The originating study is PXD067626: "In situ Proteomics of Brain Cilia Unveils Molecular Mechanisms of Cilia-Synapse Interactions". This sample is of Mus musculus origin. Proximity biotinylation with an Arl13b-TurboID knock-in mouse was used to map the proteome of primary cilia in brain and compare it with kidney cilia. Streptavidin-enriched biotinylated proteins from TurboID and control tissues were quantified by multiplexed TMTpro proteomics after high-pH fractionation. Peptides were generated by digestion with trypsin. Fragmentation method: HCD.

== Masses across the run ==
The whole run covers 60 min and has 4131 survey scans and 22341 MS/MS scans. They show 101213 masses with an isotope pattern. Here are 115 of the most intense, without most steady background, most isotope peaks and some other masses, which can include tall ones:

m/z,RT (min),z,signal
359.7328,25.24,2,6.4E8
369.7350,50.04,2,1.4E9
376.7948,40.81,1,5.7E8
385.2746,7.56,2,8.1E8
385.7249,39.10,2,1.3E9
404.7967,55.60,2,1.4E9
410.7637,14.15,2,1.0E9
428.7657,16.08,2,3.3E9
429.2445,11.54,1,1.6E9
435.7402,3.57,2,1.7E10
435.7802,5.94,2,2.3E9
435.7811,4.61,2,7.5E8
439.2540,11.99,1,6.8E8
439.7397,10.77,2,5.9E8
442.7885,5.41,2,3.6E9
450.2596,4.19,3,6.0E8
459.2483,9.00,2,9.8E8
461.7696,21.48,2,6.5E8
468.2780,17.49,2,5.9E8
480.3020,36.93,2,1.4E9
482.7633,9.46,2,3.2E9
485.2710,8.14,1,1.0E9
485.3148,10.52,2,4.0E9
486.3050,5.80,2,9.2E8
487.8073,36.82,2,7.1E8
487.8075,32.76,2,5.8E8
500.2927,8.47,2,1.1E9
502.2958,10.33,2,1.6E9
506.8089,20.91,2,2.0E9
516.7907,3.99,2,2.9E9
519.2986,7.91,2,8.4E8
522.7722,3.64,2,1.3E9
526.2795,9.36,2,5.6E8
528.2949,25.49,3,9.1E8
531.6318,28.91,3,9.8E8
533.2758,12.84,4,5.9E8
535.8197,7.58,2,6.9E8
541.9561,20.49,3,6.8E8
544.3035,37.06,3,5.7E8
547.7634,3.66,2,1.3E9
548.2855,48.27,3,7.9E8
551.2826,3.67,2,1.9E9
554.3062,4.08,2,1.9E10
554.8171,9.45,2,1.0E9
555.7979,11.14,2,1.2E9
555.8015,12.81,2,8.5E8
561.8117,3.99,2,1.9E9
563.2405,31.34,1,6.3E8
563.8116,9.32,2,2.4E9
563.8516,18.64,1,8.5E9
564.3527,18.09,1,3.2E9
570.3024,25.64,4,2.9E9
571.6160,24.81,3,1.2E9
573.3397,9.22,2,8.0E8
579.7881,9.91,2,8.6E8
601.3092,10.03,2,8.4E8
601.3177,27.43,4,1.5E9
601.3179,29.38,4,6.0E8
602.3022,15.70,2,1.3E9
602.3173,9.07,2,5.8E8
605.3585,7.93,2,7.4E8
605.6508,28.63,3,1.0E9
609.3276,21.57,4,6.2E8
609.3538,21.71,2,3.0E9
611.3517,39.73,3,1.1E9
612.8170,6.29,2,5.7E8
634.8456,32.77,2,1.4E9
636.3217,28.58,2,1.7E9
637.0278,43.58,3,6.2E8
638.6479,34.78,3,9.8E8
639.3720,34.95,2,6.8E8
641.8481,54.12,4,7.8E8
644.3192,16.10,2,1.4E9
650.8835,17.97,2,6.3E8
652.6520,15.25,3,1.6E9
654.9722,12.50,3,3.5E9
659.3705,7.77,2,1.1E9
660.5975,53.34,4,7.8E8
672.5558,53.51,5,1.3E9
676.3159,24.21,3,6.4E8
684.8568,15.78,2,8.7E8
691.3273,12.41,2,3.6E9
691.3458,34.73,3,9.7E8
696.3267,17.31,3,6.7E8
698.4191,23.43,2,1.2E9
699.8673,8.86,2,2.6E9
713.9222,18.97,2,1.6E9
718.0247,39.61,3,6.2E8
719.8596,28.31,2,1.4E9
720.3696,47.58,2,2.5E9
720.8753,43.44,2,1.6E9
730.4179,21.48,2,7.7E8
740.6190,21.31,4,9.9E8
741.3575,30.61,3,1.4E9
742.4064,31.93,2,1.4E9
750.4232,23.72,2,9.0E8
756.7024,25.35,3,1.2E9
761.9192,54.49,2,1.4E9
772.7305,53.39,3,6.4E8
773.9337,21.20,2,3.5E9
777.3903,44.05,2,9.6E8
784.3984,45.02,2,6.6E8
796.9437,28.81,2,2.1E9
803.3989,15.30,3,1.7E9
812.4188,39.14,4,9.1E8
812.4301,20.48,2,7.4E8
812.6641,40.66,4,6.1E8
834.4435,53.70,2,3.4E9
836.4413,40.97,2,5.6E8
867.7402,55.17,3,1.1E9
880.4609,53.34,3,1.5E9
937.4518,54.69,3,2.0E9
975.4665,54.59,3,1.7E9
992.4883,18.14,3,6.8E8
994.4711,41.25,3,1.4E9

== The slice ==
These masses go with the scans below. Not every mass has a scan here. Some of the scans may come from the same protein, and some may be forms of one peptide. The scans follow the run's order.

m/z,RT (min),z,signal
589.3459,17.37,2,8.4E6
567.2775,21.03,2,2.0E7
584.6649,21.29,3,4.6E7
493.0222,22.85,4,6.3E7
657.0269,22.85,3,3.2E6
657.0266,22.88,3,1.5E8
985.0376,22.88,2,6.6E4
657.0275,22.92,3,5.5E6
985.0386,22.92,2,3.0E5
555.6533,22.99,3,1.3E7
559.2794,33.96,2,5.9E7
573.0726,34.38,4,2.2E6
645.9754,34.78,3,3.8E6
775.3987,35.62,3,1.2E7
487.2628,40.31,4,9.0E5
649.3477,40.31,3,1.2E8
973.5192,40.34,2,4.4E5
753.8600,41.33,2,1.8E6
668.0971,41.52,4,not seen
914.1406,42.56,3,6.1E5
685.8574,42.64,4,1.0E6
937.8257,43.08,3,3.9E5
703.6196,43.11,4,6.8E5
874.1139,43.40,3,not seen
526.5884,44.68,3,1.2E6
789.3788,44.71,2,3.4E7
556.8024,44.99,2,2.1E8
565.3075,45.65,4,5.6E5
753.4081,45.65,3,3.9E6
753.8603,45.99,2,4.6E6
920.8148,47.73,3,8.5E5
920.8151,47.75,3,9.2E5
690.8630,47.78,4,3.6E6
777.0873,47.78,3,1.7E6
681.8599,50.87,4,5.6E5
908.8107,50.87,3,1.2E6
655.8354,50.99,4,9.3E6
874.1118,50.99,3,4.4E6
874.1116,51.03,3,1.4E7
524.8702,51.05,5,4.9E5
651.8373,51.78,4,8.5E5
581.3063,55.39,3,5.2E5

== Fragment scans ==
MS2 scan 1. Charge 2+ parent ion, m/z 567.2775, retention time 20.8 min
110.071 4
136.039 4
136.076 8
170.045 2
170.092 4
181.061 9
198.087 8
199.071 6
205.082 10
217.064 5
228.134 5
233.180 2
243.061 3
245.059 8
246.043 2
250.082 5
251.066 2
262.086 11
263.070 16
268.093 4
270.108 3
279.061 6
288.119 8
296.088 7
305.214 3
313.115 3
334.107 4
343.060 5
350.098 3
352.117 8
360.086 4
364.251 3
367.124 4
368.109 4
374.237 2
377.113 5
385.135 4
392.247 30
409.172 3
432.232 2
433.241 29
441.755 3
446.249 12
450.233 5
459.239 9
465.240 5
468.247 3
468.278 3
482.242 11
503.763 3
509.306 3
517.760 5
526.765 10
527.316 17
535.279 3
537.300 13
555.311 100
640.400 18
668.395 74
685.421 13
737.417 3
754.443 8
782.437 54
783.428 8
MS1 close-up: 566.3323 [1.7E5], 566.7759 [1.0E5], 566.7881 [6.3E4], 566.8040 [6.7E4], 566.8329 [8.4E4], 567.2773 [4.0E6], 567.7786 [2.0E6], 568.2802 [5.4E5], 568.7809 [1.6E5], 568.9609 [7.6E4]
Fragment assignments: Y immonium 136.076 | y(2) 205.082 | int(LN) 228.134 | int(NM(ox)) 262.086 | int(M(ox)D) 263.070 | y(3)-CH4SO 288.119 | whole tag 305.214 | y(3)-H2O 334.107 | y(3) 352.117 | a(1) 364.251 | int(NM(ox)D) 377.113 | b(1) 392.247 | a(2) 527.316 | prec-CH4SO++ 535.279 | b(2)-H2O 537.300 | b(2) 555.311 | a(3) 640.400 | b(3) 668.395 | a(4) 754.443 | b(4) 782.437
Best match: (tmtpro)-SYLNM(ox)DA
Probability: 0.95
Protein: Propionyl-CoA carboxylase alpha chain, mitochondrial (Pcca, Q91ZA3)

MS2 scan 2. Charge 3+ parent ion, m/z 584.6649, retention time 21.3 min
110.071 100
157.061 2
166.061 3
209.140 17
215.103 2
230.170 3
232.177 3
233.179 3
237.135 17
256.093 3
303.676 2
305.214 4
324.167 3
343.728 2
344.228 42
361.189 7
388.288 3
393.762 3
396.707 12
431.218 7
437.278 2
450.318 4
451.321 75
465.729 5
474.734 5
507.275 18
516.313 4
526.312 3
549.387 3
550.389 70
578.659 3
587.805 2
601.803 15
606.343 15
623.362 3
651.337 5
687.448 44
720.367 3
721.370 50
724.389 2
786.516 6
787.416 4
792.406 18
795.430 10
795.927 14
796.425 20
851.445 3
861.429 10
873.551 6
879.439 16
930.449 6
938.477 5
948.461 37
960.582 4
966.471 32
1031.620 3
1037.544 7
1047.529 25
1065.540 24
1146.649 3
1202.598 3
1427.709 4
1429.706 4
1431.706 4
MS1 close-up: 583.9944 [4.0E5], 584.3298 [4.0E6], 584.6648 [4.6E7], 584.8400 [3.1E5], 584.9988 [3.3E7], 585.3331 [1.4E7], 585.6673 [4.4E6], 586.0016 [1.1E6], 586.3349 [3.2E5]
Fragment assignments: H immonium 110.071 | int(VH-CO) 209.140 | int(DV) 215.103 | int(VH) 237.135 | whole tag 305.214 | int(SVH) 324.167 | y(3)++ 344.228 | y(4)++ 393.762 | y(5)++ 437.278 | y(1) 451.321 | b(2) 507.275 | y(7)++ 516.313 | y(2) 550.389 | prec-H2O+++ 578.659 | b(9)++ 601.803 | b(3) 606.343 | y(9)++ 623.362 | b(10)++ 651.337 | y(3) 687.448 | b(4) 721.370 | y(4) 786.516 | b(5) 792.406 | a(6) 851.445 | b(6)-H2O 861.429 | y(5) 873.551 | b(6) 879.439 | a(7) 938.477 | b(7)-H2O 948.461 | y(6) 960.582 | b(7) 966.471 | y(7) 1031.620 | a(8) 1037.544 | b(8)-H2O 1047.529 | b(8) 1065.540 | y(8) 1146.649 | b(9) 1202.598
Best match: (tmtpro)-SDVDASSVHVK(tmtpro)
Probability: 0.99
Protein: Propionyl-CoA carboxylase alpha chain, mitochondrial (Pcca, Q91ZA3)

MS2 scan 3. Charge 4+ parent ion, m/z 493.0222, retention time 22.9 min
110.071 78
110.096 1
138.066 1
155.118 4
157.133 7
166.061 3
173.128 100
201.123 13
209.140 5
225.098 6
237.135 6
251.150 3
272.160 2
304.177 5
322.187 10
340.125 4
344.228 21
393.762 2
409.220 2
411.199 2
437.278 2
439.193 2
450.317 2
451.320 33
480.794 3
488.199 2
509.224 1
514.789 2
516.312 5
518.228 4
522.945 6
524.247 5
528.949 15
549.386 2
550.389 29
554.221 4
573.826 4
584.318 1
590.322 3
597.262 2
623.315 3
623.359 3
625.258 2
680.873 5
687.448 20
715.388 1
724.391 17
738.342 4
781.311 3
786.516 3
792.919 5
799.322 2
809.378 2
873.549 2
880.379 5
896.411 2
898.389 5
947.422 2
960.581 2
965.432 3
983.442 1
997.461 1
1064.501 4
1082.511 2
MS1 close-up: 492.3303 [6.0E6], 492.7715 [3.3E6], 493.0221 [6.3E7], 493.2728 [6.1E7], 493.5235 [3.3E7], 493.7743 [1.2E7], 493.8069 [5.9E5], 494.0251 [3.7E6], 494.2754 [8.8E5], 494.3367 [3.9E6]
Compared with scan 2, the neutral mass is about 217.09 Da heavier. Recurring here: that scan's y(3)++, y(4), y(4)++, y(5), y(5)++, y(6), y(7)++ and y(9)++.
Fragment assignments: H immonium 110.071 | a(2) 173.128 | b(2) 201.123 | int(VH-CO) 209.140 | int(HS) 225.098 | int(VH) 237.135 | int(IH) 251.150 | b(3) 272.160 | int(AIH) 322.187 | int(HSD) 340.125 | y(3)++ 344.228 | y(4)++ 393.762 | int(AIHS) 409.220 | int(SSVH) 411.199 | y(5)++ 437.278 | int(HSDV) 439.193 | y(1) 451.320 | y(6)++ 480.794 | y(7)++ 516.312 | y(12)+++ 528.949 | y(2) 550.389 | y(8)++ 573.826 | y(14)+++ 590.322 | y(9)++ 623.359 | y(10)++ 680.873 | y(3) 687.448 | y(11)-H2O++ 715.388 | y(11)++ 724.391 | y(4) 786.516 | y(12)++ 792.919 | y(5) 873.549 | y(6) 960.581
Best match: TVAIHSDVDASSVHVK(tmtpro)
Probability: 0.99
Protein: Propionyl-CoA carboxylase alpha chain, mitochondrial (Pcca, Q91ZA3)

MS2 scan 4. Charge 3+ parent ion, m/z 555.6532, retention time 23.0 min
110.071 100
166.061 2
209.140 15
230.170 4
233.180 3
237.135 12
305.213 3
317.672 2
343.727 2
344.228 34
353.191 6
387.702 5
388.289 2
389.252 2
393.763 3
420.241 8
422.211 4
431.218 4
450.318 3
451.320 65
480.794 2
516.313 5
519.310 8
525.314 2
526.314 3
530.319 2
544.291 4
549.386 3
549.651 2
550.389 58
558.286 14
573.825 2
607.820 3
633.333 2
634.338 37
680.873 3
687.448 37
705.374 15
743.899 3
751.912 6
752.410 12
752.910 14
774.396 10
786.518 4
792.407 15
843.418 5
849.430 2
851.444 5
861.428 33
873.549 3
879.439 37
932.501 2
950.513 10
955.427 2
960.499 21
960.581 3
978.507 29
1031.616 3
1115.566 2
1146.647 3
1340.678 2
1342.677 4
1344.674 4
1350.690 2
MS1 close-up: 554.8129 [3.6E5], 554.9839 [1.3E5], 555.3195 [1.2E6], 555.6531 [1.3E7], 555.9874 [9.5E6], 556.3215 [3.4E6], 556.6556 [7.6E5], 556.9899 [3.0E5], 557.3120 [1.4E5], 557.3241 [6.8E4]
Against scan 2, the neutral mass is about 87.04 Da lighter. Shared peaks include that scan's y(3)++, y(4), y(4)++, y(5), y(6), y(7), y(7)++ and y(8). Moved by the same mass: that scan's b(2) to 420.241 (b(1) here), b(3) to 519.310 (b(2) here), b(4) to 634.338 (b(3) here), b(5) to 705.374 (b(4) here), b(6) to 792.407 (b(5) here).
Fragment assignments: H immonium 110.071 | int(VH-CO) 209.140 | int(VH) 237.135 | whole tag 305.213 | y(3)++ 344.228 | y(4)++ 393.763 | b(1) 420.241 | y(1) 451.320 | y(6)++ 480.794 | y(7)++ 516.313 | b(2) 519.310 | prec-H2O+++ 549.651 | y(2) 550.389 | b(8)++ 558.286 | y(8)++ 573.825 | b(9)++ 607.820 | b(3) 634.338 | y(3) 687.448 | b(4) 705.374 | b(5)-H2O 774.396 | y(4) 786.518 | b(5) 792.407 | a(6) 851.444 | b(6)-H2O 861.428 | y(5) 873.549 | b(6) 879.439 | a(7) 950.513 | b(7)-H2O 960.499 | y(6) 960.581 | b(7) 978.507 | y(7) 1031.616 | b(8) 1115.566 | y(8) 1146.647
Best match: (tmtpro)-DVDASSVHVK(tmtpro)
Probability: 0.99
Protein: Propionyl-CoA carboxylase alpha chain, mitochondrial (Pcca, Q91ZA3)

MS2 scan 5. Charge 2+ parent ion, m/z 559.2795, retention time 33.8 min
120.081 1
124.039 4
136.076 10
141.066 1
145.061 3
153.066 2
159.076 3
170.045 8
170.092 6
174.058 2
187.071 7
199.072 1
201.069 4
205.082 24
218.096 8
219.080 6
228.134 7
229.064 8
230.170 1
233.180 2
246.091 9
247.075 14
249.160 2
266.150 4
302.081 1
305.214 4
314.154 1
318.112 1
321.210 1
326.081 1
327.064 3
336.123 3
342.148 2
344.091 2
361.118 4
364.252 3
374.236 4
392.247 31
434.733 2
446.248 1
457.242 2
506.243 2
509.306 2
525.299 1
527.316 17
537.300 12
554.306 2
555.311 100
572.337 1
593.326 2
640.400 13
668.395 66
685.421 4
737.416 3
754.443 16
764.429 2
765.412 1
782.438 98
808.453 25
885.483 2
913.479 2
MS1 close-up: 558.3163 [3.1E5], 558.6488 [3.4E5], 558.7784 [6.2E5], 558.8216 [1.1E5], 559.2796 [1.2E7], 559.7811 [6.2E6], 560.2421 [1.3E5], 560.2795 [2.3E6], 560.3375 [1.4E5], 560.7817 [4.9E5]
Against scan 1, the neutral mass is about 16.00 Da lighter. The peaks in common include that scan's b(1), b(2), b(3), b(4) and y(2). Moved by the same mass: scan 1's y(3) to 336.123.
Fragment assignments: Y immonium 136.076 | y(2)-H2O 187.071 | y(2) 205.082 | int(NM-CO) 218.096 | int(MD-CO) 219.080 | int(LN) 228.134 | int(NM) 246.091 | int(MD) 247.075 | whole tag 305.214 | y(3)-H2O 318.112 | y(3) 336.123 | int(NMD) 361.118 | a(1) 364.252 | b(1) 392.247 | a(2) 527.316 | b(2)-H2O 537.300 | b(2) 555.311 | a(3) 640.400 | b(3) 668.395 | a(4) 754.443 | b(4)-H2O 764.429 | b(4)-NH3 765.412 | b(4) 782.438 | a(5) 885.483 | b(5) 913.479
Best match: (tmtpro)-SYLNMDA
Probability: 0.95
Protein: Propionyl-CoA carboxylase alpha chain, mitochondrial (Pcca, Q91ZA3)

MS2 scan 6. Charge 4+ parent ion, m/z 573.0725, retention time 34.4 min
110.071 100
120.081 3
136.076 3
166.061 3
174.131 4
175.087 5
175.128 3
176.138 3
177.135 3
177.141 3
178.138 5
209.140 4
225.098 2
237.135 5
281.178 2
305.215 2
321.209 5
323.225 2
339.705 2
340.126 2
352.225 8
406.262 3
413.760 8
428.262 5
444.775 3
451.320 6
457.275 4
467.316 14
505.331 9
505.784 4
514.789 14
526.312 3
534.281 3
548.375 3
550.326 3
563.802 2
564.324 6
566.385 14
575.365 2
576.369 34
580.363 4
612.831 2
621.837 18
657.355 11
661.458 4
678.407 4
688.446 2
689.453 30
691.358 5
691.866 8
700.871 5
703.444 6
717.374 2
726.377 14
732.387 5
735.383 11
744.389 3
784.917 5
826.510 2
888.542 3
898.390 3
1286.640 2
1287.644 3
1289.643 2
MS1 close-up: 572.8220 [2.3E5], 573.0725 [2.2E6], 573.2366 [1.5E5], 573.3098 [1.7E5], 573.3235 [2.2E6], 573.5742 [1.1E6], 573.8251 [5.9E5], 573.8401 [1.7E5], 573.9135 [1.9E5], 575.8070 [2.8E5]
Fragment assignments: nothing assigned
Best match: unassigned

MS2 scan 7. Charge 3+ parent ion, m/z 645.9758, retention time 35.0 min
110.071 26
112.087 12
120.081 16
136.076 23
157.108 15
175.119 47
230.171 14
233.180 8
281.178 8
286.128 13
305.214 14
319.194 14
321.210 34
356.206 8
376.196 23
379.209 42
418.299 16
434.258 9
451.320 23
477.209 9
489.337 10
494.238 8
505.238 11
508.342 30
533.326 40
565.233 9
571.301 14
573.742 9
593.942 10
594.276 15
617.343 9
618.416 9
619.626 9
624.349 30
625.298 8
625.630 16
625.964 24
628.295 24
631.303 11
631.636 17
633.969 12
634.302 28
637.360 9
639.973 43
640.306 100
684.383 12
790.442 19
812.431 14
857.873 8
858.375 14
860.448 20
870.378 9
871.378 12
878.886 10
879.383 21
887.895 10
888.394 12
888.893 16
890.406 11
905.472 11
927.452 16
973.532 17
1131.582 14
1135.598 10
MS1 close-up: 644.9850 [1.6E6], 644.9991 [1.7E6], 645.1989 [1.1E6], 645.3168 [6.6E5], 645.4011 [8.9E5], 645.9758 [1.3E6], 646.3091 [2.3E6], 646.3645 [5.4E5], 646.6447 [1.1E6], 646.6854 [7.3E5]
Fragment assignments: R-NH3 immonium 112.087 | F immonium 120.081 | y(1)-H2O 157.108 | y(1) 175.119 | whole tag 305.214 | y(6)++ 376.196 | y(3) 379.209 | b(1) 418.299 | y(4)-NH3 477.209 | b(2) 489.337 | y(4) 494.238 | y(8)++ 505.238 | y(9)-NH3++ 565.233 | y(9)++ 573.742 | prec-H2O+++ 639.973 | prec-NH3+++ 640.306 | b(4) 790.442 | b(5) 927.452
Best match: (tmtpro)-IAWDDEETRDGFR and a sodium ion in place of a proton (+21.982 Da), position not fixed by the fragments
Probability: 0.90
Protein: Propionyl-CoA carboxylase alpha chain, mitochondrial (Pcca, Q91ZA3)

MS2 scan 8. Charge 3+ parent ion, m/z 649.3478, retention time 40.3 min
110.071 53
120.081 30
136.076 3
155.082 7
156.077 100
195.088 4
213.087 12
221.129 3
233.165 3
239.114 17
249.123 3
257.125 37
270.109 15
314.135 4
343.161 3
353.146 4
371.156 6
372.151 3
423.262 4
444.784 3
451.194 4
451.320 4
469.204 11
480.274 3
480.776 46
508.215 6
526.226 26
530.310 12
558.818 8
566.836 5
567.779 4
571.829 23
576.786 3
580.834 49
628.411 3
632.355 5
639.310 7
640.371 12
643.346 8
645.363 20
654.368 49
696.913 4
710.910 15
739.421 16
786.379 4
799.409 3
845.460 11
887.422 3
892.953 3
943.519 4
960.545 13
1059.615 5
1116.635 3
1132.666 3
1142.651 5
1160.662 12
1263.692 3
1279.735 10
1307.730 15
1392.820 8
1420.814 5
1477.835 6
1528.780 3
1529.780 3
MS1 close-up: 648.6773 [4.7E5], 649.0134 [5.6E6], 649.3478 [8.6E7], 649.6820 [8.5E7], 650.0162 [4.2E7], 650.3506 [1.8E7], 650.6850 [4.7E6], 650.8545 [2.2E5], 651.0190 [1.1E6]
Fragment assignments: H immonium 110.071 | F immonium 120.081 | int(GP) 155.082 | y(1) 156.077 | int(PD) 213.087 | int(TF-CO) 221.129 | y(2)-H2O 239.114 | int(TF) 249.123 | y(2) 257.125 | int(GPD) 270.109 | int(PDT) 314.135 | int(GPDT) 371.156 | y(3) 372.151 | b(5)++ 423.262 | y(4)-H2O 451.194 | y(4) 469.204 | b(6)++ 480.776 | y(5)-H2O 508.215 | y(5) 526.226 | b(7)++ 530.310 | b(8)-H2O++ 571.829 | b(8)++ 580.834 | b(3)-NH3 628.411 | y(6) 639.310 | prec-H2O+++ 643.346 | b(9)-H2O++ 645.363 | b(9)++ 654.368 | b(10)++ 710.910 | b(11)++ 739.421 | y(7) 786.379 | b(13)++ 845.460 | y(8) 887.422 | b(6)-NH3 943.519 | b(6) 960.545 | b(7) 1059.615 | a(8) 1132.666 | b(8)-H2O 1142.651 | b(8) 1160.662 | a(9) 1279.735 | b(9) 1307.730 | a(10) 1392.820 | b(10) 1420.814 | b(11) 1477.835
Best match: (tmtpro)-RLAAEDVTFIGPDTH
Probability: 0.99
Protein: Propionyl-CoA carboxylase alpha chain, mitochondrial (Pcca, Q91ZA3)

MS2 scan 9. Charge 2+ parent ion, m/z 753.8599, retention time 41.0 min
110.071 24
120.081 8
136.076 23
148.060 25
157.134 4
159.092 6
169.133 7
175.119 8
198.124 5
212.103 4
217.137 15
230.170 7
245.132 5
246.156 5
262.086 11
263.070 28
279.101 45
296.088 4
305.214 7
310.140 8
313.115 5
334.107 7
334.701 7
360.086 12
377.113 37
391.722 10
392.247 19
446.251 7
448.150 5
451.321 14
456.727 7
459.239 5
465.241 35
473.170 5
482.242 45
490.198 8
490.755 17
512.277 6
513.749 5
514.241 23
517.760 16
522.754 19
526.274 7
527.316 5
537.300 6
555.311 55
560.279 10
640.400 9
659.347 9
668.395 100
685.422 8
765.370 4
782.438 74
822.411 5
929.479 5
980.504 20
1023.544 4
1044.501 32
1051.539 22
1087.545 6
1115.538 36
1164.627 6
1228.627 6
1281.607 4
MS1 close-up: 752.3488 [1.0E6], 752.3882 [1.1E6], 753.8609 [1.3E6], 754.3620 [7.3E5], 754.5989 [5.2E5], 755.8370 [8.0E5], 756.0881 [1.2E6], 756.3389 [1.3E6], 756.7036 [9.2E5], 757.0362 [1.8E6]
Compared with scan 1, this peptide measures about 373.16 Da heavier. The peaks in common include that scan's b(1), b(2), b(3) and b(4).
Fragment assignments: Y immonium 136.076 | y(1) 148.060 | int(IM-CO) 217.137 | int(IM) 245.132 | int(NM(ox)) 262.086 | int(M(ox)D) 263.070 | y(2) 279.101 | whole tag 305.214 | int(M(ox)DA) 334.107 | int(NM(ox)D) 377.113 | b(1) 392.247 | int(NM(ox)DA) 448.150 | int(LNM(ox)D) 490.198 | a(2) 527.316 | b(2)-H2O 537.300 | b(2) 555.311 | a(3) 640.400 | b(3) 668.395 | b(4) 782.438 | b(5) 929.479 | b(6)-CH4SO 980.504 | b(6) 1044.501 | b(7)-CH4SO 1051.539 | a(7) 1087.545 | b(7) 1115.538 | b(8)-CH4SO 1164.627 | b(8) 1228.627
Best match: (tmtpro)-SYLNM(ox)DAIME
Probability: 0.99
Protein: Propionyl-CoA carboxylase alpha chain, mitochondrial (Pcca, Q91ZA3)

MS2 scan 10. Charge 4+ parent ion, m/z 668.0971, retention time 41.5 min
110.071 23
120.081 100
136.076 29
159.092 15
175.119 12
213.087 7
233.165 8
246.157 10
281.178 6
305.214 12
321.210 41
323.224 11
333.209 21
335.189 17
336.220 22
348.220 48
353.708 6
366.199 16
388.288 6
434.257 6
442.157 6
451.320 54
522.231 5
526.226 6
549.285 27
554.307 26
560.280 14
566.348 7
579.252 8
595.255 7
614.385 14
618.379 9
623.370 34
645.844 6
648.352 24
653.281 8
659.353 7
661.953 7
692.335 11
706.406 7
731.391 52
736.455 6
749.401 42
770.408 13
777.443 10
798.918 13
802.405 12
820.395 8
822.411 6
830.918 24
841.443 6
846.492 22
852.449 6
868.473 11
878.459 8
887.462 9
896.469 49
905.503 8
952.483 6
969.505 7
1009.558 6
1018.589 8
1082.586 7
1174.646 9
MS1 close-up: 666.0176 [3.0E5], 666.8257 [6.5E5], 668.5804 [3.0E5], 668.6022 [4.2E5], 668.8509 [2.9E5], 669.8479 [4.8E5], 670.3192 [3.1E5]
Fragment assignments: H immonium 110.071 | F immonium 120.081 | int(PD) 213.087 | whole tag 305.214 | b(1) 434.257 | y(1) 451.320 | int(PDTHA) 522.231 | b(2) 549.285 | y(2) 566.348 | y(3) 623.370 | y(9)++ 645.844 | b(3) 648.352 | y(4)-CH4SO 706.406 | b(4)-H2O 731.391 | b(4) 749.401 | y(4) 770.408 | y(5)-CH4SO 777.443 | y(13)-CH4SO++ 798.918 | y(12)++ 802.405 | y(13)-NH3++ 822.411 | y(13)++ 830.918 | y(5) 841.443 | a(5) 868.473 | b(5)-H2O 878.459 | y(14)++ 887.462 | b(5) 896.469 | y(6)-CH4SO 905.503 | y(6)-NH3 952.483 | y(6) 969.505 | b(6) 1009.558 | y(7)-CH4SO 1018.589 | y(7) 1082.586
Best match: (tmtpro)-EDVTFIGPDTHAIQAM(ox)GDK(tmtpro)
Probability: 0.99
Protein: Propionyl-CoA carboxylase alpha chain, mitochondrial (Pcca, Q91ZA3)

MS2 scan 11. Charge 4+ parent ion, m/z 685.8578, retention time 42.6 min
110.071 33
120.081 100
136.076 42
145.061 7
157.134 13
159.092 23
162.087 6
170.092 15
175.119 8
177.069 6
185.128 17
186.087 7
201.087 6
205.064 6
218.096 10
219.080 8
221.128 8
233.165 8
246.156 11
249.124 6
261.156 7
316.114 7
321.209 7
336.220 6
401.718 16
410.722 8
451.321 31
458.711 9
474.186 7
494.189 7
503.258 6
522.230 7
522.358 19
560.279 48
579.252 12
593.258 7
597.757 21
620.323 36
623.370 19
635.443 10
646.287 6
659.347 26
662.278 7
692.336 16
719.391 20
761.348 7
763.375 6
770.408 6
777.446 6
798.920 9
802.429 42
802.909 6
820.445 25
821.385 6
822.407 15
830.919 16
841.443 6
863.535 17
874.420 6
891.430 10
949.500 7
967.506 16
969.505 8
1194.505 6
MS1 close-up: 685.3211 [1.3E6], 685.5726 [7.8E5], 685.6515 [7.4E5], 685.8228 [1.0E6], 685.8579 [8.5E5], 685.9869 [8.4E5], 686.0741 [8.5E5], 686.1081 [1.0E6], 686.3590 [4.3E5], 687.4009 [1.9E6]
Compared with scan 10, this peptide measures about 71.04 Da heavier. Shared peaks include that scan's y(1), y(3), y(4), y(5), y(6) and y(13)++. Moved by the same mass: scan 10's b(2) to 620.323 (b(3) here), b(3) to 719.391 (b(4) here), b(4) to 820.445 (b(5) here), b(5) to 967.506 (b(6) here).
Fragment assignments: H immonium 110.071 | F immonium 120.081 | int(AI-CO) 157.134 | int(M(ox)G-CO) 177.069 | int(AI) 185.128 | int(M(ox)G) 205.064 | int(AM(ox)) 219.080 | int(TF-CO) 221.128 | int(TF) 249.124 | y(1) 451.321 | int(PDTHA) 522.230 | b(3) 620.323 | y(3) 623.370 | b(4) 719.391 | y(4) 770.408 | y(5)-CH4SO 777.446 | y(13)-CH4SO++ 798.920 | b(5)-H2O 802.429 | b(5) 820.445 | y(13)-NH3++ 822.407 | y(13)++ 830.919 | y(5) 841.443 | b(6)-H2O 949.500 | b(6) 967.506 | y(6) 969.505
Best match: (tmtpro)-AEDVTFIGPDTHAIQAM(ox)GDK(tmtpro)
Probability: 0.99
Protein: Propionyl-CoA carboxylase alpha chain, mitochondrial (Pcca, Q91ZA3)

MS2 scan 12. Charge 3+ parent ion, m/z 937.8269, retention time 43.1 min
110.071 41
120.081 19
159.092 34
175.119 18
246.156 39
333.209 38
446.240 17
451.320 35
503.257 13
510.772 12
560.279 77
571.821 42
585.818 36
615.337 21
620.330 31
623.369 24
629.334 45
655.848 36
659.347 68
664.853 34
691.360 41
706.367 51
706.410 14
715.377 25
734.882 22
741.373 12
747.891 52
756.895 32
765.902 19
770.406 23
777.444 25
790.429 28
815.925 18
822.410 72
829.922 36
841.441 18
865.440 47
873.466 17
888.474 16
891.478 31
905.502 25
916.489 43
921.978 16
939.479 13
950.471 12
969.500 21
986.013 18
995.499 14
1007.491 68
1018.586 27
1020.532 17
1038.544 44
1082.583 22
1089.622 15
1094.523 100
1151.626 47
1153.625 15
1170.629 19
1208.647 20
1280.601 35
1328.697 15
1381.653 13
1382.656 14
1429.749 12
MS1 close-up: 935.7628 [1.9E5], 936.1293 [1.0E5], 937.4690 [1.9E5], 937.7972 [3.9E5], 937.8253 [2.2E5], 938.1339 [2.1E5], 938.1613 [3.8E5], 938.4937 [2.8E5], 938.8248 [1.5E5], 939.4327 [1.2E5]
Compared with scan 11, the neutral mass is about 71.06 Da heavier. Recurring here: scan 11's y(1), y(3), y(4), y(5) and y(6). Shifted by that mass: scan 11's b(6) to 1038.544 (b(7) here).
Fragment assignments: H immonium 110.071 | F immonium 120.081 | y(1) 451.320 | y(3) 623.369 | b(4) 691.360 | y(4)-CH4SO 706.410 | y(4) 770.406 | y(5)-CH4SO 777.444 | b(5) 790.429 | y(13)-NH3++ 822.410 | b(13)++ 829.922 | y(5) 841.441 | b(14)++ 865.440 | b(6)-H2O 873.466 | b(6) 891.478 | y(6)-CH4SO 905.502 | prec-CH4SO+++ 916.489 | b(15)++ 921.978 | y(6) 969.500 | b(16)++ 986.013 | y(7)-CH4SO 1018.586 | b(7)-H2O 1020.532 | b(7) 1038.544 | y(7) 1082.583 | y(8)-CH4SO 1089.622 | b(8) 1151.626 | y(8) 1153.625 | b(9) 1208.647
Best match: (tmtpro)-AAEDVTFIGPDTHAIQAM(ox)GDK(tmtpro)
Probability: 0.90
Protein: Propionyl-CoA carboxylase alpha chain, mitochondrial (Pcca, Q91ZA3)

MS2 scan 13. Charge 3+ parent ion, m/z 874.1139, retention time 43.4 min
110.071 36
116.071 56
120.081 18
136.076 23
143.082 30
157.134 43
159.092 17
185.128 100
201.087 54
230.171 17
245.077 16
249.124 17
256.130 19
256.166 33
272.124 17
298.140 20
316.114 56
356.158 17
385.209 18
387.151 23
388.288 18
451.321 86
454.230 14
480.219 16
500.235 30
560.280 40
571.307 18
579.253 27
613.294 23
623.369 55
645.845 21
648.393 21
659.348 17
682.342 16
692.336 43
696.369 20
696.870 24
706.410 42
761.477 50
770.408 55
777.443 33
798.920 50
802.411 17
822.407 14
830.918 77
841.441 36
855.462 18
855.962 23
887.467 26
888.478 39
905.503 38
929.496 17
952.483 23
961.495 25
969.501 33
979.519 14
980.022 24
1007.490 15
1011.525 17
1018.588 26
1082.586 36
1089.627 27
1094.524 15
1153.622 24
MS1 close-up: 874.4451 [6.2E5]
Relative to scan 10, the neutral mass is about 49.04 Da lighter. Shared peaks include that scan's y(4), y(5), y(6), y(7), y(9)++, y(12)++, y(13)++ and y(14)++. Moved by the same mass: that scan's b(1) to 385.209 (b(4) here), b(2) to 500.235 (b(5) here).
Fragment assignments: H immonium 110.071 | F immonium 120.081 | int(AA) 143.082 | a(2) 157.134 | b(2) 185.128 | int(AE) 201.087 | int(ED) 245.077 | int(TF) 249.124 | b(3) 256.166 | int(AAE) 272.124 | int(AED) 316.114 | b(4) 385.209 | int(AAED) 387.151 | y(1) 451.321 | b(5) 500.235 | y(3) 623.369 | y(9)++ 645.845 | b(7)-H2O 682.342 | y(10)++ 696.369 | y(10)++ isotope 696.870 | y(4)-CH4SO 706.410 | y(4) 770.408 | y(5)-CH4SO 777.443 | y(13)-CH4SO++ 798.920 | y(12)++ 802.411 | y(13)-NH3++ 822.407 | y(13)++ 830.918 | y(5) 841.441 | y(14)-CH4SO++ 855.462 | y(14)-CH4SO++ isotope 855.962 | y(14)++ 887.467 | y(6)-CH4SO 905.503 | y(6)-NH3 952.483 | y(6) 969.501 | y(16)-CH4SO++ 979.519 | y(16)-CH4SO++ isotope 980.022 | y(16)++ 1011.525 | y(7)-CH4SO 1018.588 | y(7) 1082.586 | y(8)-CH4SO 1089.627 | y(8) 1153.622
Best match: LAAEDVTFIGPDTHAIQAM(ox)GDK(tmtpro)
Probability: 0.99
Protein: Propionyl-CoA carboxylase alpha chain, mitochondrial (Pcca, Q91ZA3)

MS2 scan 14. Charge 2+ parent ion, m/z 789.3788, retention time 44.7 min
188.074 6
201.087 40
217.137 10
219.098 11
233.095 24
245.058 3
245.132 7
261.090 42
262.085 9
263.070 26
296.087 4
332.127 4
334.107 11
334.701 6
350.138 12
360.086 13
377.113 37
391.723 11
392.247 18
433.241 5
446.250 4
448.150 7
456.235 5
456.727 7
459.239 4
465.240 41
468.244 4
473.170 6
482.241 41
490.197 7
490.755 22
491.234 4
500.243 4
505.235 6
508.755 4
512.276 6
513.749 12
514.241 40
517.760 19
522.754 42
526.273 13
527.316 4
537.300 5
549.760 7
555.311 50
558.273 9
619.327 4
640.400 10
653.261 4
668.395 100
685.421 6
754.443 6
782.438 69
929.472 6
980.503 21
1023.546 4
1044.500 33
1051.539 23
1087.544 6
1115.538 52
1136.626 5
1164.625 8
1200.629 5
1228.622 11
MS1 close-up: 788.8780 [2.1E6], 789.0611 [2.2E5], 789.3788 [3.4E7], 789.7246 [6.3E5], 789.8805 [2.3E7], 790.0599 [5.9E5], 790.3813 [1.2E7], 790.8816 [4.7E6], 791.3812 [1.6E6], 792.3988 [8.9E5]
Compared with scan 9, the neutral mass is about 71.04 Da heavier. The peaks in common include scan 9's b(1), b(2), b(3), b(4), b(5), b(6), b(7) and b(8). Shifted by that mass: that scan's y(1) to 219.098 (y(2) here), y(2) to 350.138 (y(3) here).
Fragment assignments: y(2)-H2O 201.087 | int(IM-CO) 217.137 | y(2) 219.098 | int(ME-CO) 233.095 | int(IM) 245.132 | int(ME) 261.090 | int(NM(ox)) 262.085 | int(M(ox)D) 263.070 | y(3)-H2O 332.127 | int(M(ox)DA) 334.107 | y(3) 350.138 | int(NM(ox)D) 377.113 | b(1) 392.247 | int(NM(ox)DA) 448.150 | int(LNM(ox)D) 490.197 | a(2) 527.316 | b(2)-H2O 537.300 | b(2) 555.311 | a(3) 640.400 | b(3) 668.395 | a(4) 754.443 | b(4) 782.438 | b(5) 929.472 | b(6)-CH4SO 980.503 | b(6) 1044.500 | b(7)-CH4SO 1051.539 | a(7) 1087.544 | b(7) 1115.538 | b(8)-CH4SO 1164.625 | a(8) 1200.629 | b(8) 1228.622
Best match: (tmtpro)-SYLNM(ox)DAIMEA
Probability: 0.99
Protein: Propionyl-CoA carboxylase alpha chain, mitochondrial (Pcca, Q91ZA3)

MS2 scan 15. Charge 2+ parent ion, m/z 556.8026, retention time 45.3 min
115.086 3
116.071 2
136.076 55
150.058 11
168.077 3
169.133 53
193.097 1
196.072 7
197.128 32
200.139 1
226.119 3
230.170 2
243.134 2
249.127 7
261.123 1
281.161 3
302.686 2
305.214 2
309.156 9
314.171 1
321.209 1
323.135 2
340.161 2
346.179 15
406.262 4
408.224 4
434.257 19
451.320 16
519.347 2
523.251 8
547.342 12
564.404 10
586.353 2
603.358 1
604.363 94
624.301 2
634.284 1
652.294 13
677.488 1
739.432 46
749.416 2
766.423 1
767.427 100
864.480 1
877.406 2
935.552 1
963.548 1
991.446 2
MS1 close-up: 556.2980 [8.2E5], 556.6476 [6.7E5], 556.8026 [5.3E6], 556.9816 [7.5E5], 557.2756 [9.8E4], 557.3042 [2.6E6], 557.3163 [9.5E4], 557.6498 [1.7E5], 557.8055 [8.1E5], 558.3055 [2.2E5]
Fragment assignments: Y immonium 136.076 | y(1) 150.058 | int(PV-CO) 169.133 | int(PV) 197.128 | y(2) 249.127 | int(YP) 261.123 | whole tag 305.214 | y(3) 346.179 | a(1) 406.262 | b(1) 434.257 | a(2) 519.347 | b(2) 547.342 | b(3)-H2O 586.353 | b(3) 604.363 | a(4) 739.432 | b(4)-H2O 749.416 | b(4) 767.427 | b(5) 864.480 | a(6) 935.552 | b(6) 963.548
Best match: (tmtpro)-EIGYPVM
Probability: 0.99
Protein: Propionyl-CoA carboxylase alpha chain, mitochondrial (Pcca, Q91ZA3)

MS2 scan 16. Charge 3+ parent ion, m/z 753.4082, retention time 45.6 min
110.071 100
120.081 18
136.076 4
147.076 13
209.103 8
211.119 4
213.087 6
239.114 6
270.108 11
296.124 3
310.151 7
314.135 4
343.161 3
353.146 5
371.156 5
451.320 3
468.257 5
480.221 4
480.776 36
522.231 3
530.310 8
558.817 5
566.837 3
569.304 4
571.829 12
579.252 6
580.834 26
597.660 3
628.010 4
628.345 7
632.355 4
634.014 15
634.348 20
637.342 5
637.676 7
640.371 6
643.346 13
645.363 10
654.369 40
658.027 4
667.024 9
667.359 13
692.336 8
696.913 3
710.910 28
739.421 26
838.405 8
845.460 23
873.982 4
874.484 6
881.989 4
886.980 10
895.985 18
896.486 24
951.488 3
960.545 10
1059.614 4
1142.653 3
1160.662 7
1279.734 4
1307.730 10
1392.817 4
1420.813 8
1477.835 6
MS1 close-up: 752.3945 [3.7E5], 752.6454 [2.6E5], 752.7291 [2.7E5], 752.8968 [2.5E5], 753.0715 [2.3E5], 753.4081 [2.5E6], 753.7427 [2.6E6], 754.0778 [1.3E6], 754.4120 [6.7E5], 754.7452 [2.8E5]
Relative to scan 8, the neutral mass is about 312.18 Da heavier. Recurring here: that scan's b(8)++, b(9), b(9)++, b(10), b(10)++, b(11), b(11)++ and b(13)++. Shifted by that mass: scan 8's y(1) to 468.257 (y(4) here), y(2) to 569.304 (y(5) here), y(5) to 838.405 (y(8) here), y(6) to 951.488 (y(9) here).
Fragment assignments: H immonium 110.071 | F immonium 120.081 | y(1) 147.076 | int(HA) 209.103 | int(TH-CO) 211.119 | int(PD) 213.087 | int(TH) 239.114 | int(GPD) 270.108 | int(PDT-H2O) 296.124 | int(THA) 310.151 | int(PDT) 314.135 | int(GPDT) 371.156 | y(4) 468.257 | b(6)++ 480.776 | int(PDTHA) 522.231 | b(7)++ 530.310 | y(5) 569.304 | b(8)-H2O++ 571.829 | b(8)++ 580.834 | b(9)-H2O++ 645.363 | b(9)++ 654.369 | b(10)++ 710.910 | b(11)++ 739.421 | y(8) 838.405 | b(13)++ 845.460 | b(14)-H2O++ 886.980 | b(14)++ 895.985 | b(14)++ isotope 896.486 | y(9) 951.488 | b(6) 960.545 | b(7) 1059.614 | b(8)-H2O 1142.653 | b(8) 1160.662 | a(9) 1279.734 | b(9) 1307.730 | a(10) 1392.817 | b(10) 1420.813 | b(11) 1477.835
Best match: (tmtpro)-RLAAEDVTFIGPDTHAIQ
Probability: 0.99
Protein: Propionyl-CoA carboxylase alpha chain, mitochondrial (Pcca, Q91ZA3)

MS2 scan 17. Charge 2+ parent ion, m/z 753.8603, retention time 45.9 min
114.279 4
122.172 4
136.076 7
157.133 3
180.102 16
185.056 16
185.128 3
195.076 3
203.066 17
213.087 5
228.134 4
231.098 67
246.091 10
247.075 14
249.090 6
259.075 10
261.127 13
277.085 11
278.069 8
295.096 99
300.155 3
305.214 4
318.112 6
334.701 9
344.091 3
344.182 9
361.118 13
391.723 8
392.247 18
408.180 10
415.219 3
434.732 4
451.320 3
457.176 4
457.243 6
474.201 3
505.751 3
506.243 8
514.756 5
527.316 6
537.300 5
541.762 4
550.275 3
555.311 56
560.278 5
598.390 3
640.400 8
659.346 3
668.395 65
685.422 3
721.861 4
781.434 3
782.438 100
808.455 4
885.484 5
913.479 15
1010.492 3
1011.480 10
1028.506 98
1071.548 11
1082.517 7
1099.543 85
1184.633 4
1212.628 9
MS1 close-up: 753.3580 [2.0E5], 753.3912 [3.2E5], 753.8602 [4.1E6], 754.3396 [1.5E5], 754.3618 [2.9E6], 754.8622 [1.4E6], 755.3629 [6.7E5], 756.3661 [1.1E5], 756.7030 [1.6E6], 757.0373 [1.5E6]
Same precursor as scan 9, but 5 min later. A modification may sit on another residue here, which would move the fragments between the two sites. Recurring here: scan 9's b(1), b(2), b(3) and b(4).
Fragment assignments: Y immonium 136.076 | int(AI-CO) 157.133 | int(AI) 185.128 | int(LN) 228.134 | y(2)-CH4SO 231.098 | int(NM) 246.091 | int(MD) 247.075 | int(IM(ox)) 261.127 | y(2)-H2O 277.085 | y(2) 295.096 | int(DAI) 300.155 | whole tag 305.214 | int(MDA) 318.112 | y(3)-CH4SO 344.182 | int(NMD) 361.118 | b(1) 392.247 | y(3) 408.180 | y(4)-CH4SO 415.219 | int(LNMD) 474.201 | a(2) 527.316 | b(2)-H2O 537.300 | b(2) 555.311 | a(3) 640.400 | b(3) 668.395 | prec-CH4SO++ 721.861 | b(4) 782.438 | a(5) 885.484 | b(5) 913.479 | b(6)-H2O 1010.492 | b(6)-NH3 1011.480 | b(6) 1028.506 | a(7) 1071.548 | b(7)-NH3 1082.517 | b(7) 1099.543 | a(8) 1184.633 | b(8) 1212.628
Best match: (tmtpro)-SYLNMDAIM(ox)E
Probability: 0.99
Protein: Propionyl-CoA carboxylase alpha chain, mitochondrial (Pcca, Q91ZA3)

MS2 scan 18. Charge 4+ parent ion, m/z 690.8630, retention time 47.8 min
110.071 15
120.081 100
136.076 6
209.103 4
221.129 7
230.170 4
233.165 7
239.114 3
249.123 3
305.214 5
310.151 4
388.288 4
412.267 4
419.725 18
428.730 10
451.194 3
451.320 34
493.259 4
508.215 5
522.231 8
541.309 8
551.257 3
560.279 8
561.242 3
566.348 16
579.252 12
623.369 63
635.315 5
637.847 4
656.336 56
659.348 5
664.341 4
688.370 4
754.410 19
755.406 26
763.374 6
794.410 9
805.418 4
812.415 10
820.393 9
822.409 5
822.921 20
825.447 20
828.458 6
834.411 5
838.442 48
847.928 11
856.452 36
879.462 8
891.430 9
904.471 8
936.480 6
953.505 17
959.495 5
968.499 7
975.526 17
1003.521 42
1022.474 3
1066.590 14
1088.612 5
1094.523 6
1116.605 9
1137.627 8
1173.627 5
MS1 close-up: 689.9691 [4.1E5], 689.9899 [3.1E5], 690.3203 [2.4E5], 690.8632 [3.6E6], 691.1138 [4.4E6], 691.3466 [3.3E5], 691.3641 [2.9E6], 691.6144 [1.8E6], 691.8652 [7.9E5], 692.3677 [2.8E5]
Compared with scan 10, this peptide measures about 91.06 Da heavier. Recurring here: scan 10's y(1), y(2) and y(3).
Fragment assignments: H immonium 110.071 | F immonium 120.081 | int(HA) 209.103 | int(TF-CO) 221.129 | int(TH) 239.114 | int(TF) 249.123 | whole tag 305.214 | int(THA) 310.151 | b(4) 412.267 | b(8)-H2O++ 419.725 | b(8)++ 428.730 | int(PDTH) 451.194 | y(1) 451.320 | b(9)-H2O++ 493.259 | int(PDTHA) 522.231 | b(5) 541.309 | y(2) 566.348 | y(3) 623.369 | int(PDTHAI) 635.315 | y(9)++ 637.847 | b(6) 656.336 | y(10)++ 688.370 | y(4) 754.410 | b(7) 755.406 | y(12)++ 794.410 | b(15)++ 812.415 | y(13)++ 822.921 | y(5) 825.447 | a(8) 828.458 | b(8)-H2O 838.442 | b(16)++ 847.928 | b(8) 856.452 | y(14)++ 879.462 | b(17)++ 904.471 | y(6)-NH3 936.480 | y(6) 953.505 | b(18)-H2O++ 959.495 | b(18)++ 968.499 | a(9) 975.526 | b(9) 1003.521 | y(7) 1066.590 | a(10) 1088.612 | b(10) 1116.605 | y(8) 1137.627 | b(11) 1173.627
Best match: RLAAEDVTFIGPDTHAIQAMGDK(tmtpro)
Probability: 0.99
Protein: Propionyl-CoA carboxylase alpha chain, mitochondrial (Pcca, Q91ZA3)

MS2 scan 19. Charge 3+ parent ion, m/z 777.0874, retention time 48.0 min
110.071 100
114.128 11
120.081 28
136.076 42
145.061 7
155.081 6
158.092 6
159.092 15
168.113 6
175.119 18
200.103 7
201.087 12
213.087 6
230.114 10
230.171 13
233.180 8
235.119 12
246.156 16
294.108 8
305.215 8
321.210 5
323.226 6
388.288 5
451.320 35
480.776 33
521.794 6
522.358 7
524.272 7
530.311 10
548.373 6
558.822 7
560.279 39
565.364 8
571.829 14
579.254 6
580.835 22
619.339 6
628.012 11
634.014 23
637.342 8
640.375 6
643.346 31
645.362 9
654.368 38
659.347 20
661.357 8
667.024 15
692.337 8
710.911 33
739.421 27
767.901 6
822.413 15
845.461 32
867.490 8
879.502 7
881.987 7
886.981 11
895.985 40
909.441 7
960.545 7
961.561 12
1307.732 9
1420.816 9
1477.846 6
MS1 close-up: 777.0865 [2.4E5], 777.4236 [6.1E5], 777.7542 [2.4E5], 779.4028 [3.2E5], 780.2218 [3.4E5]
Against scan 16, this peptide measures about 71.04 Da heavier. Recurring here: scan 16's b(9), b(9)++, b(10), b(10)++, b(11), b(11)++, b(13)++ and b(14)++. Shifted by that mass: that scan's y(8) to 909.441 (y(9) here).
Fragment assignments: H immonium 110.071 | F immonium 120.081 | int(GP) 155.081 | y(2)-H2O 200.103 | y(2)-NH3 201.087 | int(PD) 213.087 | whole tag 305.215 | b(3)++ 323.226 | b(6)++ 480.776 | b(7)-NH3++ 521.794 | b(7)++ 530.311 | b(8)-H2O++ 571.829 | b(8)++ 580.835 | b(9)-H2O++ 645.362 | b(9)++ 654.368 | b(10)++ 710.911 | b(11)++ 739.421 | b(13)++ 845.461 | b(14)-H2O++ 886.981 | b(14)++ 895.985 | y(9) 909.441 | b(6) 960.545 | b(9) 1307.732 | b(10) 1420.816 | b(11) 1477.846
Best match: (tmtpro)-RLAAEDVTFIGPDTHAIQA
Probability: 0.99
Protein: Propionyl-CoA carboxylase alpha chain, mitochondrial (Pcca, Q91ZA3)

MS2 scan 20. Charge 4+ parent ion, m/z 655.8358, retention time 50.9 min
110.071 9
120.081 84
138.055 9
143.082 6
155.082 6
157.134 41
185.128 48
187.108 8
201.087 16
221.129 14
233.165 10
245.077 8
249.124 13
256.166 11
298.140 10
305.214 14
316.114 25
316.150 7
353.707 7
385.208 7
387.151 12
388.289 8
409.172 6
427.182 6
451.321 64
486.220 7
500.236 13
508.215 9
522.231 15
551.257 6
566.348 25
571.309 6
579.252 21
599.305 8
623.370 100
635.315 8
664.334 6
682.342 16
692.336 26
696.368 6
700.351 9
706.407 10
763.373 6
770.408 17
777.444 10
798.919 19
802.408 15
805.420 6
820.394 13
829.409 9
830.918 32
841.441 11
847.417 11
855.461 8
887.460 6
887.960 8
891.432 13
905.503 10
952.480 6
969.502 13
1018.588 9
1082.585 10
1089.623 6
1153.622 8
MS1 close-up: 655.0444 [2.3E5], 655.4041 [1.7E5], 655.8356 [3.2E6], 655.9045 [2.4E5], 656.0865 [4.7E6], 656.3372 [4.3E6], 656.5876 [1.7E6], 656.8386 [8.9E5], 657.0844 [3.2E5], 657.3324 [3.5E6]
The same neutral mass as scan 13, in a different charge state, but 7 min later. Shared peaks include scan 13's y(5), y(6), y(7), y(8), y(10)++, y(12)++, y(13)++ and y(14)++.
Fragment assignments: H immonium 110.071 | F immonium 120.081 | int(AA) 143.082 | int(GP) 155.082 | a(2) 157.134 | b(2) 185.128 | int(AE) 201.087 | int(TF-CO) 221.129 | int(ED) 245.077 | int(TF) 249.124 | b(3) 256.166 | int(DVT-H2O) 298.140 | whole tag 305.214 | int(AED) 316.114 | int(DVT) 316.150 | b(4) 385.208 | int(AAED) 387.151 | y(1) 451.321 | b(5) 500.236 | int(PDTHA) 522.231 | y(2) 566.348 | a(6) 571.309 | b(6) 599.305 | y(3) 623.370 | int(PDTHAI) 635.315 | b(7)-H2O 682.342 | y(10)++ 696.368 | b(7) 700.351 | y(4)-CH4SO 706.407 | y(4) 770.408 | y(5)-CH4SO 777.444 | y(13)-CH4SO++ 798.919 | y(12)++ 802.408 | b(8)-H2O 829.409 | y(13)++ 830.918 | y(5) 841.441 | b(8) 847.417 | y(14)-CH4SO++ 855.461 | y(14)++ 887.460 | y(14)++ isotope 887.960 | y(6)-CH4SO 905.503 | y(6)-NH3 952.480 | y(6) 969.502 | y(7)-CH4SO 1018.588 | y(7) 1082.585 | y(8)-CH4SO 1089.623 | y(8) 1153.622
Best match: LAAEDVTFIGPDTHAIQAM(ox)GDK(tmtpro)
Probability: 0.99
Protein: Propionyl-CoA carboxylase alpha chain, mitochondrial (Pcca, Q91ZA3)

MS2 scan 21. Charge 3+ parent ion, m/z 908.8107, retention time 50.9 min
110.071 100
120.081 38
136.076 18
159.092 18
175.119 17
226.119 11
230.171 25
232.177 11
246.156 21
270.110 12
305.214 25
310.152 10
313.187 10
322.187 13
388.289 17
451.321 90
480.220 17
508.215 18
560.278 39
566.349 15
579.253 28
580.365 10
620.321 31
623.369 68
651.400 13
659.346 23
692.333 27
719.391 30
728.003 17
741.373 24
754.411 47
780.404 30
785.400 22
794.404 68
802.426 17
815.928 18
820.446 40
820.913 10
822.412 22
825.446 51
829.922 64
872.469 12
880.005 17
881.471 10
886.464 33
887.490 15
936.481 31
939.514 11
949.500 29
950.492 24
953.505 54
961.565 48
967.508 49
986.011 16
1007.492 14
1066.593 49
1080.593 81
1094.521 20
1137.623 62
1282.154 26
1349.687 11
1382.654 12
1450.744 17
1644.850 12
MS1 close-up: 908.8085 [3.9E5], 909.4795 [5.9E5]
Compared with scan 11, the neutral mass is about 15.99 Da lighter. The peaks in common include that scan's b(3), b(4), b(5), b(6), y(1) and y(3). Moved by the same mass: that scan's y(4) to 754.411, y(5) to 825.446, y(6) to 953.505.
Fragment assignments: H immonium 110.071 | F immonium 120.081 | int(GPD) 270.110 | whole tag 305.214 | int(THA) 310.152 | int(AIQ) 313.187 | int(HAI) 322.187 | y(1) 451.321 | y(2) 566.349 | b(3) 620.321 | y(3) 623.369 | b(4) 719.391 | y(4) 754.411 | b(12)-H2O++ 785.400 | b(12)++ 794.404 | b(5)-H2O 802.426 | b(5) 820.446 | b(13)-H2O++ 820.913 | y(5) 825.446 | b(13)++ 829.922 | b(14)++ 886.464 | y(6)-NH3 936.481 | a(6) 939.514 | b(6)-H2O 949.500 | b(15)++ 950.492 | y(6) 953.505 | b(6) 967.508 | b(16)++ 986.011 | y(7) 1066.593 | b(7) 1080.593 | b(8) 1137.623 | b(10) 1349.687 | b(11) 1450.744 | y(13) 1644.850
Best match: (tmtpro)-AEDVTFIGPDTHAIQAMGDK(tmtpro)
Probability: 0.99
Protein: Propionyl-CoA carboxylase alpha chain, mitochondrial (Pcca, Q91ZA3)

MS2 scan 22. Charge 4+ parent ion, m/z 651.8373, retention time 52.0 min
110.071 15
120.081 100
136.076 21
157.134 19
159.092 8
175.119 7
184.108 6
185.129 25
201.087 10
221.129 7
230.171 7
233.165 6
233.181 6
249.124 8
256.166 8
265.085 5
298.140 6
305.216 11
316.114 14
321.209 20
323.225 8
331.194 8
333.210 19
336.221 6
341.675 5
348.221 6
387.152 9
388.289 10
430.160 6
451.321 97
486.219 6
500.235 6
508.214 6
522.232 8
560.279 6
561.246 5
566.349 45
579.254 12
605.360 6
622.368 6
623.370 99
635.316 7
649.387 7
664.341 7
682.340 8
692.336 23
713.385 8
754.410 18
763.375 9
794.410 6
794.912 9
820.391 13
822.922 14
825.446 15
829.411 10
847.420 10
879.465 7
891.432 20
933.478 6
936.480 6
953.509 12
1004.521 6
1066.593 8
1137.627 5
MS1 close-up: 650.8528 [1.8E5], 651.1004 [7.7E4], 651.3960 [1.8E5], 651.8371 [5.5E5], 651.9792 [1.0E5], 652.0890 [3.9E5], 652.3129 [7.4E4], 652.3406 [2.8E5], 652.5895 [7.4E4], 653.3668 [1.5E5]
Compared with scan 20, this peptide measures about 15.99 Da lighter. The peaks in common include scan 20's b(2), b(3), b(5), b(8), y(1), y(2) and y(3). Shifted by that mass: that scan's y(4) to 754.410, y(5) to 825.446, y(6) to 953.509, y(7) to 1066.593, y(8) to 1137.627.
Fragment assignments: H immonium 110.071 | F immonium 120.081 | a(2) 157.134 | b(2) 185.129 | int(AE) 201.087 | int(TF-CO) 221.129 | int(TF) 249.124 | b(3) 256.166 | whole tag 305.216 | int(AED) 316.114 | int(AAED) 387.152 | y(1) 451.321 | b(5) 500.235 | int(PDTHA) 522.232 | y(2) 566.349 | y(3)-H2O 605.360 | y(3) 623.370 | int(PDTHAI) 635.316 | b(7)-H2O 682.340 | y(4) 754.410 | y(12)++ 794.410 | y(12)++ isotope 794.912 | y(13)++ 822.922 | y(5) 825.446 | b(8)-H2O 829.411 | b(8) 847.420 | y(14)++ 879.465 | y(6)-NH3 936.480 | y(6) 953.509 | y(7) 1066.593 | y(8) 1137.627
Best match: LAAEDVTFIGPDTHAIQAMGDK(tmtpro)
Probability: 0.99
Protein: Propionyl-CoA carboxylase alpha chain, mitochondrial (Pcca, Q91ZA3)

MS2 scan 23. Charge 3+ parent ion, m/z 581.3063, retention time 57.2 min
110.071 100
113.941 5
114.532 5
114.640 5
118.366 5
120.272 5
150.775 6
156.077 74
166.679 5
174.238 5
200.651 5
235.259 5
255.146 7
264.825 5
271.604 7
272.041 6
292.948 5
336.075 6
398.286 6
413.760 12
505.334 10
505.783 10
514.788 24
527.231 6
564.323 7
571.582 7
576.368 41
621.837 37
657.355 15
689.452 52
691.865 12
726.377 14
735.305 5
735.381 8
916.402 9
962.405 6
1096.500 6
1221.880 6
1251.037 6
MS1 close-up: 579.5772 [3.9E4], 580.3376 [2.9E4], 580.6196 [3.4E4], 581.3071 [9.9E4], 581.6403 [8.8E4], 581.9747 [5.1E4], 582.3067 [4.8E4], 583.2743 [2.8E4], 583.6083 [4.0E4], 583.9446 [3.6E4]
Fragment assignments: H immonium 110.071 | y(1) 156.077 | y(2) 255.146 | b(5)++ 413.760 | b(2) 505.334 | b(7)-H2O++ 505.783 | b(7)++ 514.788 | y(10)++ 527.231 | b(8)++ 564.323 | b(3) 576.368 | b(9)++ 621.837 | b(10)++ 657.355 | b(4) 689.452 | b(11)-H2O++ 691.865 | b(12)-H2O++ 735.381 | y(9) 916.402
Best match: (tmtpro)-TVAIHSDVDASSVH
Probability: 0.99
Protein: Propionyl-CoA carboxylase alpha chain, mitochondrial (Pcca, Q91ZA3)

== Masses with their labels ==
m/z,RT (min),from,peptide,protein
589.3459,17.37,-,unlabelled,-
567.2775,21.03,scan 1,(tmtpro)-SYLNM(ox)DA,Pcca
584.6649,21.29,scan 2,(tmtpro)-SDVDASSVHVK(tmtpro),Pcca
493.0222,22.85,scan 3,TVAIHSDVDASSVHVK(tmtpro),Pcca
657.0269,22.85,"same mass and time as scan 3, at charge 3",TVAIHSDVDASSVHVK(tmtpro),Pcca
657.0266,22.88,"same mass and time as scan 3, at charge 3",TVAIHSDVDASSVHVK(tmtpro),Pcca
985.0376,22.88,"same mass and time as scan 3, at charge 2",TVAIHSDVDASSVHVK(tmtpro),Pcca
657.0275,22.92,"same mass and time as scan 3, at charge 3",TVAIHSDVDASSVHVK(tmtpro),Pcca
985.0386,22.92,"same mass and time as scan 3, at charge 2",TVAIHSDVDASSVHVK(tmtpro),Pcca
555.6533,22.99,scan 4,(tmtpro)-DVDASSVHVK(tmtpro),Pcca
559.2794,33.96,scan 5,(tmtpro)-SYLNMDA,Pcca
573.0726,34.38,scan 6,unlabelled,-
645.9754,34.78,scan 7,"(tmtpro)-IAWDDEETRDGFR, carrying a sodium ion in place of a proton (+21.982 Da) at an undetermined site",Pcca
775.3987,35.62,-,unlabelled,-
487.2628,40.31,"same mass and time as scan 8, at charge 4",(tmtpro)-RLAAEDVTFIGPDTH,Pcca
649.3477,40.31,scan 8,(tmtpro)-RLAAEDVTFIGPDTH,Pcca
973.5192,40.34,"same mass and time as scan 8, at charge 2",(tmtpro)-RLAAEDVTFIGPDTH,Pcca
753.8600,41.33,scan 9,(tmtpro)-SYLNM(ox)DAIME,Pcca
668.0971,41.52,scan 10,(tmtpro)-EDVTFIGPDTHAIQAM(ox)GDK(tmtpro),Pcca
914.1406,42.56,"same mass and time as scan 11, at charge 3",(tmtpro)-AEDVTFIGPDTHAIQAM(ox)GDK(tmtpro),Pcca
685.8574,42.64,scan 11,(tmtpro)-AEDVTFIGPDTHAIQAM(ox)GDK(tmtpro),Pcca
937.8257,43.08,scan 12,(tmtpro)-AAEDVTFIGPDTHAIQAM(ox)GDK(tmtpro),Pcca
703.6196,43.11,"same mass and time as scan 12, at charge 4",(tmtpro)-AAEDVTFIGPDTHAIQAM(ox)GDK(tmtpro),Pcca
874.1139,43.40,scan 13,LAAEDVTFIGPDTHAIQAM(ox)GDK(tmtpro),Pcca
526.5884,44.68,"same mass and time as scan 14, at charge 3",(tmtpro)-SYLNM(ox)DAIMEA,Pcca
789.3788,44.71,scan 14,(tmtpro)-SYLNM(ox)DAIMEA,Pcca
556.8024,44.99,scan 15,(tmtpro)-EIGYPVM,Pcca
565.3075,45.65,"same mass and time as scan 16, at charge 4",(tmtpro)-RLAAEDVTFIGPDTHAIQ,Pcca
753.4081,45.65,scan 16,(tmtpro)-RLAAEDVTFIGPDTHAIQ,Pcca
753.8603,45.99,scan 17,(tmtpro)-SYLNMDAIM(ox)E,Pcca
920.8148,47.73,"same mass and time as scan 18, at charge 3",RLAAEDVTFIGPDTHAIQAMGDK(tmtpro),Pcca
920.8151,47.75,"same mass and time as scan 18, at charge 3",RLAAEDVTFIGPDTHAIQAMGDK(tmtpro),Pcca
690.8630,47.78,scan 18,RLAAEDVTFIGPDTHAIQAMGDK(tmtpro),Pcca
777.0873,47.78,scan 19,(tmtpro)-RLAAEDVTFIGPDTHAIQA,Pcca
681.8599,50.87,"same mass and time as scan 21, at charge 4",(tmtpro)-AEDVTFIGPDTHAIQAMGDK(tmtpro),Pcca
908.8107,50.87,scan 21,(tmtpro)-AEDVTFIGPDTHAIQAMGDK(tmtpro),Pcca
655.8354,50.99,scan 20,LAAEDVTFIGPDTHAIQAM(ox)GDK(tmtpro),Pcca
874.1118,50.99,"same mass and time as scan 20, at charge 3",LAAEDVTFIGPDTHAIQAM(ox)GDK(tmtpro),Pcca
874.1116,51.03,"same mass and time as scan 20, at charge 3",LAAEDVTFIGPDTHAIQAM(ox)GDK(tmtpro),Pcca
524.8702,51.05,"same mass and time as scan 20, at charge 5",LAAEDVTFIGPDTHAIQAM(ox)GDK(tmtpro),Pcca
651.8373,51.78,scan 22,LAAEDVTFIGPDTHAIQAMGDK(tmtpro),Pcca
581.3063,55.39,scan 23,(tmtpro)-TVAIHSDVDASSVH,Pcca

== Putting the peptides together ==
- Scans 1, 2, 3, 4, 5, 7, 8, 9, 10, 11, 12, 13, 14, 15, 16, 17, 18, 19, 20, 21, 22 and 23: 17 peptides of Propionyl-CoA carboxylase alpha chain, mitochondrial (Pcca, Q91ZA3). These scans cover residues 85-100, 116-126, 151-173, 207-213 and 227-239 of its 724 residues.